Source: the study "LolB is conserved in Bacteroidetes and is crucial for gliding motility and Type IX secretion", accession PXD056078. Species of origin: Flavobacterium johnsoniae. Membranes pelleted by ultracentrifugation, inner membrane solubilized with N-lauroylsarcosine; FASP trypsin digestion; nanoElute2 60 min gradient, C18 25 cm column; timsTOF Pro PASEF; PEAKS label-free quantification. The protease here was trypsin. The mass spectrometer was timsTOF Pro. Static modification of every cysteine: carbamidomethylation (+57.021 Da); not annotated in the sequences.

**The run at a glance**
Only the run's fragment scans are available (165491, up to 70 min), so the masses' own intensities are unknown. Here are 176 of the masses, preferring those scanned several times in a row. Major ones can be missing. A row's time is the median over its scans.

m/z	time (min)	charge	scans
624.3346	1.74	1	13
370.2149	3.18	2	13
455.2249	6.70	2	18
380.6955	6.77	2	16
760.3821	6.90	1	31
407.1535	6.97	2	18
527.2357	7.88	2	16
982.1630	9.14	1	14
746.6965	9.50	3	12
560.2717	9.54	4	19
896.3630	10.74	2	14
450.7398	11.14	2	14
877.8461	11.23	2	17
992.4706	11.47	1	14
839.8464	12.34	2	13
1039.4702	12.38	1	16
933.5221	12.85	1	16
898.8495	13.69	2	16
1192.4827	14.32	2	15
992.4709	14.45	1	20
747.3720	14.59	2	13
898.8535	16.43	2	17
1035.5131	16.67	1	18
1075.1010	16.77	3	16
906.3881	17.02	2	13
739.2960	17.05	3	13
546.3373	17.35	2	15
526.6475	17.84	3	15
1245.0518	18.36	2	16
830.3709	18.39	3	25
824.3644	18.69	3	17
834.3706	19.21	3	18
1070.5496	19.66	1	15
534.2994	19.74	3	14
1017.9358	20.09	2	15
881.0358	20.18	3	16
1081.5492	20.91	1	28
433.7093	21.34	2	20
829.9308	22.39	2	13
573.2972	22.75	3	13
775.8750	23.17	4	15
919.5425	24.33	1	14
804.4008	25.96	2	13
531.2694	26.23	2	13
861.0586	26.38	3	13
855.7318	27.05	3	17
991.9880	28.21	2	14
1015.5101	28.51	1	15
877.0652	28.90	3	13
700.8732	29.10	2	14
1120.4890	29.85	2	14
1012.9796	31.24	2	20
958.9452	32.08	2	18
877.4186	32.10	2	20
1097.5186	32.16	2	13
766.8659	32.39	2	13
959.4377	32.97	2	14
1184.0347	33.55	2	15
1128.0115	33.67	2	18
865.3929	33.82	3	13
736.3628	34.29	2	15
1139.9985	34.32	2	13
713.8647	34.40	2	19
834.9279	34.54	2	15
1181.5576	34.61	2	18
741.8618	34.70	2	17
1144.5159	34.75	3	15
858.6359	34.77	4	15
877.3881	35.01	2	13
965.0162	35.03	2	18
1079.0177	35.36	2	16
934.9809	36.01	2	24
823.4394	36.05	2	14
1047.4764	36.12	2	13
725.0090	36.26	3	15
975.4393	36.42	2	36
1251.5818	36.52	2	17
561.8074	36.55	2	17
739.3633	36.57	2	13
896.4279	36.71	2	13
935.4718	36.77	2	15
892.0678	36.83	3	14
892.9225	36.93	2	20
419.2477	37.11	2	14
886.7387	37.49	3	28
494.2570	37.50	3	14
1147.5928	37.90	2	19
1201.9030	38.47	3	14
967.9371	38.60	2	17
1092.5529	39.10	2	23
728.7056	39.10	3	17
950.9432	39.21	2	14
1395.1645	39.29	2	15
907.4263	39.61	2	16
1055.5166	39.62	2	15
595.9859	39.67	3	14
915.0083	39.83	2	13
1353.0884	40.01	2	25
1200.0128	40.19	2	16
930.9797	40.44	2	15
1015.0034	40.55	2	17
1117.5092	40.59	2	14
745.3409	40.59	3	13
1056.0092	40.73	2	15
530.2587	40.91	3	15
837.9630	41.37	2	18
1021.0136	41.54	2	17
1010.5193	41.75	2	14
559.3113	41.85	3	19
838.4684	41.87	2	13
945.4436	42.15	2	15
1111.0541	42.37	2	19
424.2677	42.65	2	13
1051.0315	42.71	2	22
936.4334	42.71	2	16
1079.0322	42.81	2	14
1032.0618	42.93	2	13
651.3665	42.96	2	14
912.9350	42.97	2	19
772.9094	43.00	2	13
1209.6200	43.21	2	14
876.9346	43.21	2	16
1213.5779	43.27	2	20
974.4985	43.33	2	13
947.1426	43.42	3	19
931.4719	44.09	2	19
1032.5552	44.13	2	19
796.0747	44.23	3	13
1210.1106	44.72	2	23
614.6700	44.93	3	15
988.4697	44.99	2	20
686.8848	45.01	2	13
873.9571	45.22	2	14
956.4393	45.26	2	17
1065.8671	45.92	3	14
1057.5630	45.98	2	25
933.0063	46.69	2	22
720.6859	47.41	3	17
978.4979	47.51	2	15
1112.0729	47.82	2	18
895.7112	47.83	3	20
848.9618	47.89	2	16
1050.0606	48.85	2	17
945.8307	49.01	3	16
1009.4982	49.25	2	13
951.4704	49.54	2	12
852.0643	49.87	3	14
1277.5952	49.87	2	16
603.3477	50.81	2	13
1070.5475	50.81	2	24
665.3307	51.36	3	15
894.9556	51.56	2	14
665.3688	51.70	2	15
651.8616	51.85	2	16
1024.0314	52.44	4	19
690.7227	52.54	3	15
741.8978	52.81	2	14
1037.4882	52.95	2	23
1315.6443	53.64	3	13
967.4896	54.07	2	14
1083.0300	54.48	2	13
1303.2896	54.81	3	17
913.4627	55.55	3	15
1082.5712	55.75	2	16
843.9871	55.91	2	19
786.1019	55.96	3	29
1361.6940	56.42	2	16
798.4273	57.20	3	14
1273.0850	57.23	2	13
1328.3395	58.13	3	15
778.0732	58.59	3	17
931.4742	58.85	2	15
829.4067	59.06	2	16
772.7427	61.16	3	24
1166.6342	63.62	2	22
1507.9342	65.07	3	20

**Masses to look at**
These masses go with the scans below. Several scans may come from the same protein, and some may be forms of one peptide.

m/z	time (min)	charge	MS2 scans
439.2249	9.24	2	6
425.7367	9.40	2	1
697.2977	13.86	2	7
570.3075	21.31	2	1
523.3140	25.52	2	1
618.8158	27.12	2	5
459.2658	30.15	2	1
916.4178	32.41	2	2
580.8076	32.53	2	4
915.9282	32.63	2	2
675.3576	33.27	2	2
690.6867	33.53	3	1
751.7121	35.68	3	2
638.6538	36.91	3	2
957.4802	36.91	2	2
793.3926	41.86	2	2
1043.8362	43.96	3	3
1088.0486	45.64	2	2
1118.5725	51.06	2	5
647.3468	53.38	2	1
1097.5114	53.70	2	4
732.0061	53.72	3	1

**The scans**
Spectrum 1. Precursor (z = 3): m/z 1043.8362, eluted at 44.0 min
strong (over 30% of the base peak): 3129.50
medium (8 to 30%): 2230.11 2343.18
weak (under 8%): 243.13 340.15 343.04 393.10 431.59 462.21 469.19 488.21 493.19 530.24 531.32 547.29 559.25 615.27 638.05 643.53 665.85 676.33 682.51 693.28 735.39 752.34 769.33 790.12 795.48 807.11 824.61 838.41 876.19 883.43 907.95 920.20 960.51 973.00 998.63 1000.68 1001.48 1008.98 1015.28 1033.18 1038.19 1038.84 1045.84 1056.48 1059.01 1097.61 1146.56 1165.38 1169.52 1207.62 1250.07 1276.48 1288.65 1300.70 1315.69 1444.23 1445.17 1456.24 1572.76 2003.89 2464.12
Explained peaks: 243.13 = b2 | 340.15 = b3-H2O | 469.19 = b4-H2O | 547.29 = y5 | 615.27 = b6 | 769.33 = b8-H2O | 838.41 = y7 | 907.95 = y16 2+ | 1001.48 = y8 | 1038.19 = parent-NH3 3+ | 1146.56 = b22 2+ | 1169.52 = b12-H2O | 1207.62 = y22 2+ | 1444.23 = y27 2+ | 2230.11 = y20 | 2343.18 = y21
Proposed peptide: ELDEAGTALDATKPFVGNADLYYQSDVAR 90%
From: RagB/SusD domain protein (Fjoh_2712, A5FGD1)

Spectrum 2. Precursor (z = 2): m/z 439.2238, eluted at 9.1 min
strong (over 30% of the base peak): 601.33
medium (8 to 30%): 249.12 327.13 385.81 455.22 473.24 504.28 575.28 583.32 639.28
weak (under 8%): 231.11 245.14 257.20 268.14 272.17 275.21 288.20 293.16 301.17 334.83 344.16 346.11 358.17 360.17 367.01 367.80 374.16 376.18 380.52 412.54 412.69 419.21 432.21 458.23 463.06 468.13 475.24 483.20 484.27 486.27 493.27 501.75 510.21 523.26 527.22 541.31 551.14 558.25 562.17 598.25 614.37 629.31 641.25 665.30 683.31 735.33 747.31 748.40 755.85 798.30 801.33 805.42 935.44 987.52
Explained peaks: 249.12 = a2 | 275.21 = y2 | 301.17 = y6 2+ | 327.13 = internal-PGGD | 358.17 = internal-GGDK | 455.22 = internal-PGGDK | 486.27 = y5-H2O | 504.28 = y5 | 583.32 = y6-H2O | 601.33 = y6 | 748.40 = y7
Proposed peptide: EFPGGDKK 99%
From: RagB/SusD domain protein (Fjoh_2712, A5FGD1)

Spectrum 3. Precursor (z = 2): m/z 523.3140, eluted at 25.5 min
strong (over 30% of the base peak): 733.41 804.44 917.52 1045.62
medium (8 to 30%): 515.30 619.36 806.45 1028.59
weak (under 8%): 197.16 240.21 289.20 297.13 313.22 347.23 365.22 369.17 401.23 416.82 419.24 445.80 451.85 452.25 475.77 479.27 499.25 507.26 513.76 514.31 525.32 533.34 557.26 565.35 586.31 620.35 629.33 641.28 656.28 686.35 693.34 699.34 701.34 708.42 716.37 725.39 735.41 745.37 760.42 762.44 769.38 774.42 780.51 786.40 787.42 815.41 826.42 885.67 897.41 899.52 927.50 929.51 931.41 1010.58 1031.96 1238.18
Explained peaks: 313.22 = b3 | 401.23 = y3-H2O | 419.24 = y3 | 514.31 = parent-H2O 2+ | 515.30 = y4-NH3 | 619.36 = y5 | 716.37 = y6-NH3 | 733.41 = y6 | 787.42 = y7-NH3 | 804.44 = y7 | 899.52 = y8-H2O | 917.52 = y8 | 1045.62 = parent
Proposed peptide: KLANSLMLR 99%
From: RagB/SusD domain protein (Fjoh_2712, A5FGD1)

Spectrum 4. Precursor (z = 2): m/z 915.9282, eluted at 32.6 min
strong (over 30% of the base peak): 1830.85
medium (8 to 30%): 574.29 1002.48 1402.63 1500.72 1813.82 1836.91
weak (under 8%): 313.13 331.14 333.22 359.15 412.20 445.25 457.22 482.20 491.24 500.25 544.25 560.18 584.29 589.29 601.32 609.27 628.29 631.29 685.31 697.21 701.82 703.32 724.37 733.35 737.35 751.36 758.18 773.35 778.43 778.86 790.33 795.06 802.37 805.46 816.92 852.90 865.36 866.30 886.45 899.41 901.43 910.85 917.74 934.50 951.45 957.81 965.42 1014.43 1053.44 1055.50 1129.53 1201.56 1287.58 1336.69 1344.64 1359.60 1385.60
Explained peaks: 313.13 = b3-H2O | 331.14 = b3 | 412.20 = b4-H2O | 445.25 = y4 | 544.25 = b6 | 574.29 = y5 | 631.29 = b7 | 737.35 = y6 | 1129.53 = y9 | 1287.58 = y11 | 1344.64 = y12 | 1500.72 = y14 | 1830.85 = parent
Proposed peptide: GWSVGGSAQTYYENGVR 90%
From: RagB/SusD domain protein (Fjoh_2712, A5FGD1)

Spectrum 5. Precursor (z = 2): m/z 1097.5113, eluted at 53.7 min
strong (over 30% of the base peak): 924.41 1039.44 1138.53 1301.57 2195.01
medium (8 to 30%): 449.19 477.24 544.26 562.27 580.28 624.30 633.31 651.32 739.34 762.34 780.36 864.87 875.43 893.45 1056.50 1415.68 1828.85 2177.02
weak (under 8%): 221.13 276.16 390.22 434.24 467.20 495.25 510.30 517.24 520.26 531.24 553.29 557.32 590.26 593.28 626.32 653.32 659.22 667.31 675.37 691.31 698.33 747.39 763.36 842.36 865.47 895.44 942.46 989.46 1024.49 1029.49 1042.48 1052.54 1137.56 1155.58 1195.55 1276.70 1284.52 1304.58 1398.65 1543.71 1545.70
Explained peaks: 276.16 = y2 | 449.19 = b4-H2O | 467.20 = b4 | 477.24 = y4 | 562.27 = b5-H2O | 580.28 = b5 | 624.30 = y5 | 633.31 = b6-H2O | 651.32 = b6 | 739.34 = y6 | 762.34 = b7-H2O | 763.36 = y13-H2O 2+ | 780.36 = b7 | 875.43 = b8-H2O | 893.45 = b8 | 924.41 = y8 | 1039.44 = y9 | 1056.50 = b9 | 1137.56 = b10-H2O | 1138.53 = y10 | 1155.58 = b10 | 1284.52 = y11-NH3 | 1301.57 = y11 | 1543.71 = y13 | 1828.85 = y16
Proposed peptide: SMFTLAEIYVDGQDFSNTR 99%
From: RagB/SusD domain protein (Fjoh_2712, A5FGD1)

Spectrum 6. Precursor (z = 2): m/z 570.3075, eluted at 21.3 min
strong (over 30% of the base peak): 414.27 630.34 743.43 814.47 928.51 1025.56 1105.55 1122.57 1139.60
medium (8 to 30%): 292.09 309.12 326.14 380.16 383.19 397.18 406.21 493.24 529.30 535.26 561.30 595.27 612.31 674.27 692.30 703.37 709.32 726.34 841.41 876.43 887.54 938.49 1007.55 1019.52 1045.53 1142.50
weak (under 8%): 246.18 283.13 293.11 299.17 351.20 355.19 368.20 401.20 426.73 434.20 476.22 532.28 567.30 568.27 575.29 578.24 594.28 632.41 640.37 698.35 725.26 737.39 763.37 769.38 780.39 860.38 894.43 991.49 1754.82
Explained peaks: 299.17 = internal-NAL | 309.12 = b3-NH3 | 326.14 = b3 | 380.16 = b4-NH3 | 383.19 = internal-DPAV | 397.18 = b4 | 401.20 = internal-ALTD | 414.27 = y4 | 493.24 = b5-NH3 | 529.30 = y5 | 561.30 = parent-H2O 2+ | 594.28 = b6-NH3 | 630.34 = y6 | 698.35 = a7 | 709.32 = b7-NH3 | 726.34 = b7 | 743.43 = y7 | 814.47 = y8 | 876.43 = b9-H2O | 894.43 = b9 | 928.51 = y9 | 1007.55 = y10-H2O | 1025.56 = y10 | 1139.60 = parent
Proposed peptide: NPNALTDPAVK 99%
From: RagB/SusD domain protein (Fjoh_2712, A5FGD1)

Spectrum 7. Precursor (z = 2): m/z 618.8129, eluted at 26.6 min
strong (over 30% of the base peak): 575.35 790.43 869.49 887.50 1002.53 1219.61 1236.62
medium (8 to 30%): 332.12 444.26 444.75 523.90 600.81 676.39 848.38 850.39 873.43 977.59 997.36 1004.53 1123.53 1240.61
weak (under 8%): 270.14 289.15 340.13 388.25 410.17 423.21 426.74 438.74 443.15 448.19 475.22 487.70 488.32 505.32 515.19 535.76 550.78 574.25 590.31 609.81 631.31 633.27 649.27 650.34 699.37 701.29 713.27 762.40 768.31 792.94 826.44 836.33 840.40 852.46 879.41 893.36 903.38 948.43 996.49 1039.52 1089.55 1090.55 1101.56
Explained peaks: 332.12 = b3-H2O | 444.26 = y8 2+ | 488.32 = y4 | 575.35 = y5 | 609.81 = parent-H2O 2+ | 676.39 = y6 | 790.43 = y7 | 869.49 = y8-H2O | 887.50 = y8 | 1002.53 = y9 | 1089.55 = y10 | 1090.55 = y10 isotope
Proposed peptide: FSDPNTSTVLR 99%
From: RagB/SusD domain protein (Fjoh_2712, A5FGD1)

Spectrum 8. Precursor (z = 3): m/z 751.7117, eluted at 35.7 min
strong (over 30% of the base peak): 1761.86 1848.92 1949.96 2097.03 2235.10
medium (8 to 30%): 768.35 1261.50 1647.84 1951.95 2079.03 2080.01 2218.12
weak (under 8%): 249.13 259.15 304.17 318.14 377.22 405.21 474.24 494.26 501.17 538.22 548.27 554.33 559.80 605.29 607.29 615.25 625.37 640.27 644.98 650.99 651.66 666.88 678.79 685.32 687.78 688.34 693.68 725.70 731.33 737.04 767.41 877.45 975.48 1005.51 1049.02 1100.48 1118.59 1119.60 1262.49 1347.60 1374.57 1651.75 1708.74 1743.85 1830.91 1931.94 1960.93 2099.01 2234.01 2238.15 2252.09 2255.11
Explained peaks: 304.17 = b3 | 377.22 = a4 | 405.21 = b4 | 474.24 = b5-H2O | 494.26 = y10-H2O 2+ | 554.33 = y6 | 559.80 = y11 2+ | 625.37 = y7 | 877.45 = y9 | 975.48 = y19 2+ | 1005.51 = y10 | 1049.02 = y20 2+ | 1118.59 = y11 | 1647.84 = y16 | 1743.85 = y17-H2O | 1761.86 = y17 | 1830.91 = y18-H2O | 1848.92 = y18 | 1931.94 = y19-H2O | 1949.96 = y19 | 2079.03 = y20-H2O | 2080.01 = y20-NH3 | 2097.03 = y20
Proposed peptide: GVFTSNDDSLVLQHDAGPPGVK 90%
From: RagB/SusD domain protein (Fjoh_2712, A5FGD1)
Apparently also in the isolation window: LDHSEGSFDSADLIYGGDTQK, charge 3, m/z 752.34; its peaks: 548.27 = y5 | 605.29 = y6 | 768.35 = y7 | 1261.50 = b12

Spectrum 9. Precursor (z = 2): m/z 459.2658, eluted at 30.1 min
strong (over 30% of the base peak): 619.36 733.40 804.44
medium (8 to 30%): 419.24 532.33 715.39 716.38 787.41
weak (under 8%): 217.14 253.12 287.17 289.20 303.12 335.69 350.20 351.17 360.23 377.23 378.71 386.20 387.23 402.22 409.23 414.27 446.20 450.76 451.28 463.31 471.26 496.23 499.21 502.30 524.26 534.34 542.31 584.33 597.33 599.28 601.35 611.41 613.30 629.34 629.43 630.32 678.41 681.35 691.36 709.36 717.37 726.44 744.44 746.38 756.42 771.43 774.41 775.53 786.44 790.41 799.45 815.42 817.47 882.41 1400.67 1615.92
Against scan 3, this peptide measures about 128.10 Da lighter. The peaks in common include that scan's y3, y5, y6 and y7.
Explained peaks: 386.20 = b4 | 402.22 = y3-NH3 | 419.24 = y3 | 446.20 = internal-NSLM | 450.76 = parent-NH3 2+ | 532.33 = y4 | 601.35 = y5-H2O | 613.30 = b6-NH3 | 619.36 = y5 | 630.32 = b6 | 715.39 = y6-H2O | 716.38 = y6-NH3 | 733.40 = y6 | 786.44 = y7-H2O | 787.41 = y7-NH3 | 804.44 = y7
Proposed peptide: LANSLMLR 99%
From: RagB/SusD domain protein (Fjoh_2712, A5FGD1)

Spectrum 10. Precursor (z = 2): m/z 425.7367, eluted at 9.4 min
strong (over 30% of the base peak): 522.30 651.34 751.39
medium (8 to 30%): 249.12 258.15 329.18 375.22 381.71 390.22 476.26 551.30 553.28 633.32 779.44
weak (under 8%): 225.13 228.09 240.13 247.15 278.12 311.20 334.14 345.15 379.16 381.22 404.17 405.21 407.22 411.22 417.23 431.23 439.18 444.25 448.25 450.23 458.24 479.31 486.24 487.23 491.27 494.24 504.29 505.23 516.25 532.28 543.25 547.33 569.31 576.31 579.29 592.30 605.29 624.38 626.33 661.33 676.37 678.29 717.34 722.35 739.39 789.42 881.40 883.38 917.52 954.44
Explained peaks: 258.15 = y2-H2O | 329.18 = b3 | 375.22 = y3 | 381.22 = y6-H2O 2+ | 381.71 = y6-NH3 2+ | 390.22 = y6 2+ | 417.23 = parent-NH3 2+ | 458.24 = b4-H2O | 476.26 = b4 | 504.29 = y4-H2O | 505.23 = internal-EFVE | 522.30 = y4 | 633.32 = y5-H2O | 651.34 = y5 | 779.44 = y6
Proposed peptide: AKEFVEK 85%
From: RagB/SusD domain protein (Fjoh_2712, A5FGD1)

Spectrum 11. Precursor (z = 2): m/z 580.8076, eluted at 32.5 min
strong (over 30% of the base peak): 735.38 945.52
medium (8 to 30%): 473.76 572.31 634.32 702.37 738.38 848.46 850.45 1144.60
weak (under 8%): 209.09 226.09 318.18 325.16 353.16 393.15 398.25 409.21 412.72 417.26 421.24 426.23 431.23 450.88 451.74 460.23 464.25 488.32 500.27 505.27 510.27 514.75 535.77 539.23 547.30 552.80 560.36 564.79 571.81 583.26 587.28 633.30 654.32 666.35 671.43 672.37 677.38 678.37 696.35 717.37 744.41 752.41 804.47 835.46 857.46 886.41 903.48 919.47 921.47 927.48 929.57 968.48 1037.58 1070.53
Explained peaks: 409.21 = b4-NH3 | 426.23 = b4 | 464.25 = y8-H2O 2+ | 547.30 = y4 | 634.32 = y5 | 717.37 = y6-H2O | 735.38 = y6 | 848.46 = y7 | 945.52 = y8 | 968.48 = b9-H2O
Proposed peptide: TNPITSSWVR 99%
From: RagB/SusD domain protein (Fjoh_2712, A5FGD1)

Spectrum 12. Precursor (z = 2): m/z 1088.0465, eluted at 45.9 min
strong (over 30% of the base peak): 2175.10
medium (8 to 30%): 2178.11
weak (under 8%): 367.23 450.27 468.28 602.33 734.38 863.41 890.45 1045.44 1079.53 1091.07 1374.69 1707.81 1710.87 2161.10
Explained peaks: 367.23 = b4 | 450.27 = b5-H2O | 468.28 = b5 | 1079.53 = parent-NH3 2+ | 1707.81 = y14 | 2175.10 = parent
Proposed peptide: VPAVTPAEYNTYITTYPFK 60%
From: RagB/SusD domain protein (Fjoh_2712, A5FGD1), if the peptide is right

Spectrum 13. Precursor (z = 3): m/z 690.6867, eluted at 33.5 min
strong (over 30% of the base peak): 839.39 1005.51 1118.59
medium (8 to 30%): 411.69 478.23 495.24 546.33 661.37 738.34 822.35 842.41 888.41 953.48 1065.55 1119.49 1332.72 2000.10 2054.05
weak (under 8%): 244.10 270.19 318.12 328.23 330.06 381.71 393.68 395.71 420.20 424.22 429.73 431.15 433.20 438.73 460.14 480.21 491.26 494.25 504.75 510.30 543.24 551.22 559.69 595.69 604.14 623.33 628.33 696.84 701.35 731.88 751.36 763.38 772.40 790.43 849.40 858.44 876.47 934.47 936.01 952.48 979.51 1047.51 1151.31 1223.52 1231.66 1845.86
Explained peaks: 270.19 = b2 | 328.23 = internal-LIT | 411.69 = y7-NH3 2+ | 420.20 = y7 2+ | 424.22 = y3 | 429.73 = b7-H2O 2+ | 438.73 = b7 2+ | 478.23 = y4-NH3 | 494.25 = b8-H2O 2+ | 546.33 = b4 | 661.37 = b5 | 696.84 = y12-NH3 2+ | 738.34 = y6 | 772.40 = b6-NH3 | 822.35 = y7-NH3 | 839.39 = y7 | 858.44 = b7-H2O | 876.47 = b7 | 934.47 = y8-H2O | 952.48 = y8 | 953.48 = b16-H2O 2+ | 1005.51 = b8 | 1065.55 = y9 | 1118.59 = b9 | 1231.66 = b10 | 1332.72 = b11
Proposed peptide: RLIYDQSELITNEANYK 99%
From: RagB/SusD domain protein (Fjoh_2712, A5FGD1)

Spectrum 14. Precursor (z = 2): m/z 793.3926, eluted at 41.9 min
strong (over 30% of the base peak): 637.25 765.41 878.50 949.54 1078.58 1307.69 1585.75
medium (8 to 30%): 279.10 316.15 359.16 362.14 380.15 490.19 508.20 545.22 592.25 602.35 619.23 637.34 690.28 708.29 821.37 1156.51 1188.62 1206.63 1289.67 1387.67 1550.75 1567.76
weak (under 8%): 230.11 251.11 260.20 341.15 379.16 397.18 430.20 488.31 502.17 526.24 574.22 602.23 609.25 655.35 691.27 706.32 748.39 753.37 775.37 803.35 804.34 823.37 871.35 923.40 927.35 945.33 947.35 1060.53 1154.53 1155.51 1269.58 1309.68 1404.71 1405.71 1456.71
Explained peaks: 230.11 = internal-TQ | 260.20 = y2 | 279.10 = b2 | 341.15 = internal-TQE-H2O | 359.16 = internal-TQE | 362.14 = b3-H2O | 380.15 = b3 | 430.20 = internal-TQEA | 488.31 = y4 | 490.19 = b4-H2O | 508.20 = b4 | 602.35 = y5 | 609.25 = a5 | 619.23 = b5-H2O | 637.25 = b5 | 690.28 = b6-H2O | 708.29 = b6 | 748.39 = y6-NH3 | 765.41 = y6 | 803.35 = b7-H2O | 804.34 = b7-NH3 | 821.37 = b7 | 878.50 = y7 | 949.54 = y8 | 1078.58 = y9 | 1188.62 = y10-H2O | 1206.63 = y10 | 1289.67 = y11-H2O | 1307.69 = y11 | 1404.71 = y12-H2O | 1405.71 = y12-H2O isotope
Proposed peptide: YDTQEAIYNDLLK 99%
From: RagB/SusD domain protein (Fjoh_2712, A5FGD1)

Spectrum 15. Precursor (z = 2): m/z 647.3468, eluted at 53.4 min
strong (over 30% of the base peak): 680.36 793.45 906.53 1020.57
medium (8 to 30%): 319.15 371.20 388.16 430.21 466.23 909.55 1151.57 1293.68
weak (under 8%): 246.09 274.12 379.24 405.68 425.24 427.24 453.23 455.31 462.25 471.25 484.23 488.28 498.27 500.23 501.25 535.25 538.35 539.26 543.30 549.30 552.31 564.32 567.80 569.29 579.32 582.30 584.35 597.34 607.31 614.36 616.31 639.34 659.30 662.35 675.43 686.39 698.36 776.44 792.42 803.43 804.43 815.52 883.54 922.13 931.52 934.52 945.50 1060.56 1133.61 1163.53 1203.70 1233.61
Explained peaks: 274.12 = b3 | 388.16 = b4 | 430.21 = internal-AMNI | 466.23 = y4 | 484.23 = b5-NH3 | 501.25 = b5 | 567.80 = y10-NH3 2+ | 579.32 = y5 | 662.35 = y6-H2O | 680.36 = y6 | 698.36 = b7-NH3 | 793.45 = y7 | 906.53 = y8 | 1020.57 = y9 | 1133.61 = y10-H2O
Proposed peptide: AAMNILTIFGDK 99%
From: RagB/SusD domain protein (Fjoh_2712, A5FGD1)

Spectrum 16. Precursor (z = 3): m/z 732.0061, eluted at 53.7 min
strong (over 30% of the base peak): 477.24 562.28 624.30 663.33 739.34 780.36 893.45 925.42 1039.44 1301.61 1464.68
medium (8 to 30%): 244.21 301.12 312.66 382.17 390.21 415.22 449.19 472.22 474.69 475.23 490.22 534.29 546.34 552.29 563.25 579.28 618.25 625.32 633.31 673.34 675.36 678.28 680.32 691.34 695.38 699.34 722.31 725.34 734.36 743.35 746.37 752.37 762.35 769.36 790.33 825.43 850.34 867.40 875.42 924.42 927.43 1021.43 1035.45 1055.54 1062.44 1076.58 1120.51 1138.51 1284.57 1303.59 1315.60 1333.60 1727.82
Same neutral mass as scan 5, in a different charge state and at about the same time. The peaks in common include that scan's b7, b8, y4, y5, y6, y8, y9 and y10.
Explained peaks: 312.66 = y5 2+ | 390.21 = y3 | 415.22 = internal-TLAE | 449.19 = b4-H2O | 477.24 = y4 | 624.30 = y5 | 633.31 = b6-H2O | 722.31 = y6-NH3 | 739.34 = y6 | 752.37 = a7 | 762.35 = b7-H2O | 780.36 = b7 | 867.40 = y7 | 875.42 = b8-H2O | 893.45 = b8 | 924.42 = y8 | 1021.43 = y9-H2O | 1039.44 = y9 | 1120.51 = y10-H2O | 1138.51 = y10 | 1284.57 = y11-NH3 | 1727.82 = y15
Proposed peptide: SMFTLAEIYVDGQDFSNTR 99%
From: RagB/SusD domain protein (Fjoh_2712, A5FGD1)

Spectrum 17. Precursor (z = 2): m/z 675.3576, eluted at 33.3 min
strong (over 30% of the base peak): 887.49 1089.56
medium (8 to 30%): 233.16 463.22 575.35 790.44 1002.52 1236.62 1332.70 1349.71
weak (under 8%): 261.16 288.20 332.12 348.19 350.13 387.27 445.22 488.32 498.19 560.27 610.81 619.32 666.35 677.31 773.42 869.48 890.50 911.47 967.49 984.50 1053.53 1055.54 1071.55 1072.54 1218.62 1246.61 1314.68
Compared with scan 7, this peptide measures about 113.09 Da heavier. The peaks in common include scan 7's y4, y5, y7, y8, y9 and y10.
Explained peaks: 233.16 = a2 | 261.16 = b2 | 288.20 = y2 | 332.12 = internal-FSD-H2O | 348.19 = b3 | 350.13 = internal-FSD | 387.27 = y3 | 463.22 = b4 | 488.32 = y4 | 560.27 = b5 | 575.35 = y5 | 666.35 = parent-H2O 2+ | 773.42 = y7-NH3 | 790.44 = y7 | 869.48 = y8-H2O | 887.49 = y8 | 1002.52 = y9 | 1071.55 = y10-H2O | 1072.54 = y10-NH3 | 1089.56 = y10 | 1218.62 = y11-H2O | 1236.62 = y11 | 1349.71 = parent
Proposed peptide: LFSDPNTSTVLR 99%
From: RagB/SusD domain protein (Fjoh_2712, A5FGD1)

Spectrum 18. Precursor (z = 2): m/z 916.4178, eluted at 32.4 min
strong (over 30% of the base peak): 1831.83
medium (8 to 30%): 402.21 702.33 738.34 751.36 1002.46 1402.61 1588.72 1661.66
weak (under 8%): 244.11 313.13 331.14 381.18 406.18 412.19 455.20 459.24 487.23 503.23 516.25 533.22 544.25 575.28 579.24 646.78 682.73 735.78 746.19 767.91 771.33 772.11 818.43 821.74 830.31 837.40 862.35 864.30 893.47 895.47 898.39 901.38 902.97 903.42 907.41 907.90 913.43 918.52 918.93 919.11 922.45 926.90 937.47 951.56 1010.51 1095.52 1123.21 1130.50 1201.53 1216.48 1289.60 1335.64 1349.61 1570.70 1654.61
Against scan 4, the neutral mass is about 0.98 Da heavier. The peaks in common include that scan's b3 and b6. Shifted by that mass: scan 4's y5 to 575.28, y6 to 738.34, y9 to 1130.50.
Explained peaks: 244.11 = b2 | 313.13 = b3-H2O | 331.14 = b3 | 412.19 = b4-H2O | 487.23 = b5 | 544.25 = b6 | 575.28 = y5 | 702.33 = b8 | 738.34 = y6 | 751.36 = y14 2+ | 907.41 = parent-H2O 2+ | 907.90 = parent-NH3 2+ | 913.43 = b10-H2O | 1002.46 = y8 | 1130.50 = y9 | 1201.53 = y10 | 1402.61 = y13 | 1570.70 = y15-H2O | 1588.72 = y15 | 1831.83 = parent
Proposed peptide: GWSVGGSAQTYYEN(+0.98)GVR 90%
From: RagB/SusD domain protein (Fjoh_2712, A5FGD1)

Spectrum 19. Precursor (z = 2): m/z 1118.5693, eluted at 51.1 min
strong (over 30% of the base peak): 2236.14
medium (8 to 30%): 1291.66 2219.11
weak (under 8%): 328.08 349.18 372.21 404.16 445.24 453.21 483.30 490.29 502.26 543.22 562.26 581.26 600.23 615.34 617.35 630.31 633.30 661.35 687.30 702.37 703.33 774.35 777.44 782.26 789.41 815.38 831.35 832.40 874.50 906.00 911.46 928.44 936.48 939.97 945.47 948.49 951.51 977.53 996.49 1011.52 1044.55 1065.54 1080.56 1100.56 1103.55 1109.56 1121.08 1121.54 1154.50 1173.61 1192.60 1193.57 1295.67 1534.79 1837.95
Explained peaks: 445.24 = y5 | 502.26 = y6 | 562.26 = b5 | 615.34 = y7 | 633.30 = b6 | 687.30 = b7-NH3 | 702.37 = y8 | 789.41 = y9 | 815.38 = b8-NH3 | 832.40 = b8 | 928.44 = b9-NH3 | 936.48 = y10 | 945.47 = b9 | 1044.55 = b10 | 1109.56 = parent-H2O 2+ | 1192.60 = y12 | 1291.66 = y13 | 1534.79 = b14 | 1837.95 = y18 | 2236.14 = parent
Proposed peptide: GNNLYAAQIVQQFSSLGGPGSK 99%
From: RagB/SusD domain protein (Fjoh_2712, A5FGD1)

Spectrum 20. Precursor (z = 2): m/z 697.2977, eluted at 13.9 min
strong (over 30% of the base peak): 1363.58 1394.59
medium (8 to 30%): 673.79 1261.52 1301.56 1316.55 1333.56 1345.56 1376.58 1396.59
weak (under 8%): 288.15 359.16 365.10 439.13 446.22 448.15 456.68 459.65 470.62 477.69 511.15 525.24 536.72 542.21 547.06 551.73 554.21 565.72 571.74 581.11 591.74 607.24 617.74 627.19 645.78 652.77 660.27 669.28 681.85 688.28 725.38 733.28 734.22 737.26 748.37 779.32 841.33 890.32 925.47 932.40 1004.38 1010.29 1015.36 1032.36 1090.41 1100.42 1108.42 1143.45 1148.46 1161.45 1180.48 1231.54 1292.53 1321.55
Explained peaks: no assignments
Proposed peptide: no peptide assigned

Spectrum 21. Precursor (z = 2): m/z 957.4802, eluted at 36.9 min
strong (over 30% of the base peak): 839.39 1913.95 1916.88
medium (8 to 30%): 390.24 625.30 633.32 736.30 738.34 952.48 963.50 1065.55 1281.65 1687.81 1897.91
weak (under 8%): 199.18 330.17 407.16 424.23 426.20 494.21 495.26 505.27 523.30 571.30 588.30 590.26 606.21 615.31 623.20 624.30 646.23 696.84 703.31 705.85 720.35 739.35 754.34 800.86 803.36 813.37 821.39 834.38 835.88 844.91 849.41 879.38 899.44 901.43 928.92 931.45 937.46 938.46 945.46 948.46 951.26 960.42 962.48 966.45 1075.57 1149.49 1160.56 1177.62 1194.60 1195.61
Against scan 13, the neutral mass is about 156.09 Da lighter. The peaks in common include that scan's y3, y6, y7, y8 and y9. Shifted by that mass: scan 13's b4 to 390.24 (b3 here), b5 to 505.27 (b4 here), b8 to 849.41 (b7 here), b9 to 962.48 (b8 here), b10 to 1075.57 (b9 here).
Explained peaks: 199.18 = a2 | 390.24 = b3 | 407.16 = internal-YDQ | 424.23 = y3 | 495.26 = y4 | 505.27 = b4 | 615.31 = b5-H2O | 624.30 = y5 | 633.32 = b5 | 696.84 = y12-NH3 2+ | 720.35 = b6 | 738.34 = y6 | 754.34 = y13-NH3 2+ | 821.39 = y7-H2O | 835.88 = y14-NH3 2+ | 839.39 = y7 | 849.41 = b7 | 945.46 = b8-NH3 | 948.46 = parent-H2O 2+ | 952.48 = y8 | 962.48 = b8 | 1065.55 = y9 | 1075.57 = b9 | 1194.60 = y10 | 1281.65 = y11 | 1687.81 = y14 | 1913.95 = parent
Proposed peptide: LIYDQSELITNEANYK 99%
From: RagB/SusD domain protein (Fjoh_2712, A5FGD1)

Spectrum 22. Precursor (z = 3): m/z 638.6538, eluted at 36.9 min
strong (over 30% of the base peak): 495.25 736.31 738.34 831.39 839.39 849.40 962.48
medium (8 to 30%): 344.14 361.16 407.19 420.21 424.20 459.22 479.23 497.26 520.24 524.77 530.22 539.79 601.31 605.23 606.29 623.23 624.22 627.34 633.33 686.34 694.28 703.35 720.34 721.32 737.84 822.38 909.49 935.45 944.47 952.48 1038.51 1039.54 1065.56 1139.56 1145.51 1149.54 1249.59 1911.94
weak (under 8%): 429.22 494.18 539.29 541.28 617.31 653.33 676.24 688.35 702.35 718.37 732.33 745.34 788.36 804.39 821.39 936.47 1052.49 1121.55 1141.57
Same neutral mass as scan 21, in a different charge state and at about the same time. Shared peaks include scan 21's b6, b7, b8, y4, y6, y7, y8 and y9.
Explained peaks: 361.16 = y6-NH3 2+ | 407.19 = y3-NH3 | 420.21 = y7 2+ | 495.25 = y4 | 524.77 = y9-NH3 2+ | 606.29 = y5-H2O | 633.33 = b5 | 702.35 = b6-H2O | 720.34 = b6 | 721.32 = y6-NH3 | 738.34 = y6 | 821.39 = y7-H2O | 822.38 = y7-NH3 | 831.39 = b7-H2O | 839.39 = y7 | 849.40 = b7 | 935.45 = y8-NH3 | 944.47 = b8-H2O | 952.48 = y8 | 962.48 = b8 | 1065.56 = y9
Proposed peptide: LIYDQSELITNEANYK 90%
From: RagB/SusD domain protein (Fjoh_2712, A5FGD1)

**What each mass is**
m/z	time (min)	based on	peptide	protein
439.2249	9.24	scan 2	EFPGGDKK	RagB/SusD domain protein (A5FGD1)
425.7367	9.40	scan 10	AKEFVEK	RagB/SusD domain protein (A5FGD1)
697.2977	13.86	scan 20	unknown	-
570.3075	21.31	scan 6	NPNALTDPAVK	RagB/SusD domain protein (A5FGD1)
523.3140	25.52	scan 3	KLANSLMLR	RagB/SusD domain protein (A5FGD1)
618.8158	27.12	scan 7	FSDPNTSTVLR	RagB/SusD domain protein (A5FGD1)
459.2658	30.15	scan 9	LANSLMLR	RagB/SusD domain protein (A5FGD1)
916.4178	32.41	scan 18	GWSVGGSAQTYYEN(+0.98)GVR	RagB/SusD domain protein (A5FGD1)
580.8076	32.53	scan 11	TNPITSSWVR	RagB/SusD domain protein (A5FGD1)
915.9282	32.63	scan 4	GWSVGGSAQTYYENGVR	RagB/SusD domain protein (A5FGD1)
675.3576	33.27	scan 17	LFSDPNTSTVLR	RagB/SusD domain protein (A5FGD1)
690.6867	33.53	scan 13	RLIYDQSELITNEANYK	RagB/SusD domain protein (A5FGD1)
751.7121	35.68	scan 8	GVFTSNDDSLVLQHDAGPPGVK	RagB/SusD domain protein (A5FGD1)
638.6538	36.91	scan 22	LIYDQSELITNEANYK	RagB/SusD domain protein (A5FGD1)
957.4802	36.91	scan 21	LIYDQSELITNEANYK	RagB/SusD domain protein (A5FGD1)
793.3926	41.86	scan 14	YDTQEAIYNDLLK	RagB/SusD domain protein (A5FGD1)
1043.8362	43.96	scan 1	ELDEAGTALDATKPFVGNADLYYQSDVAR	RagB/SusD domain protein (A5FGD1)
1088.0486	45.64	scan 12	VPAVTPAEYNTYITTYPFK (uncertain)	RagB/SusD domain protein (A5FGD1), if the peptide is right
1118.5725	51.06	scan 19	GNNLYAAQIVQQFSSLGGPGSK	RagB/SusD domain protein (A5FGD1)
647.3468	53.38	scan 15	AAMNILTIFGDK	RagB/SusD domain protein (A5FGD1)
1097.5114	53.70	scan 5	SMFTLAEIYVDGQDFSNTR	RagB/SusD domain protein (A5FGD1)
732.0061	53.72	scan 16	SMFTLAEIYVDGQDFSNTR	RagB/SusD domain protein (A5FGD1)

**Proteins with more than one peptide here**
- Scans 1, 2, 3, 4, 5, 6, 7, 8, 9, 10, 11, 13, 14, 15, 16, 17, 18, 19, 21 and 22: 17 peptides of RagB/SusD domain protein (Fjoh_2712, A5FGD1). These scans cover residues 32-83, 162-203, 206-214, 227-233, 238-269, 323-342, 366-394 and 469-485 of its 504 residues. Scan 12 may belong here too.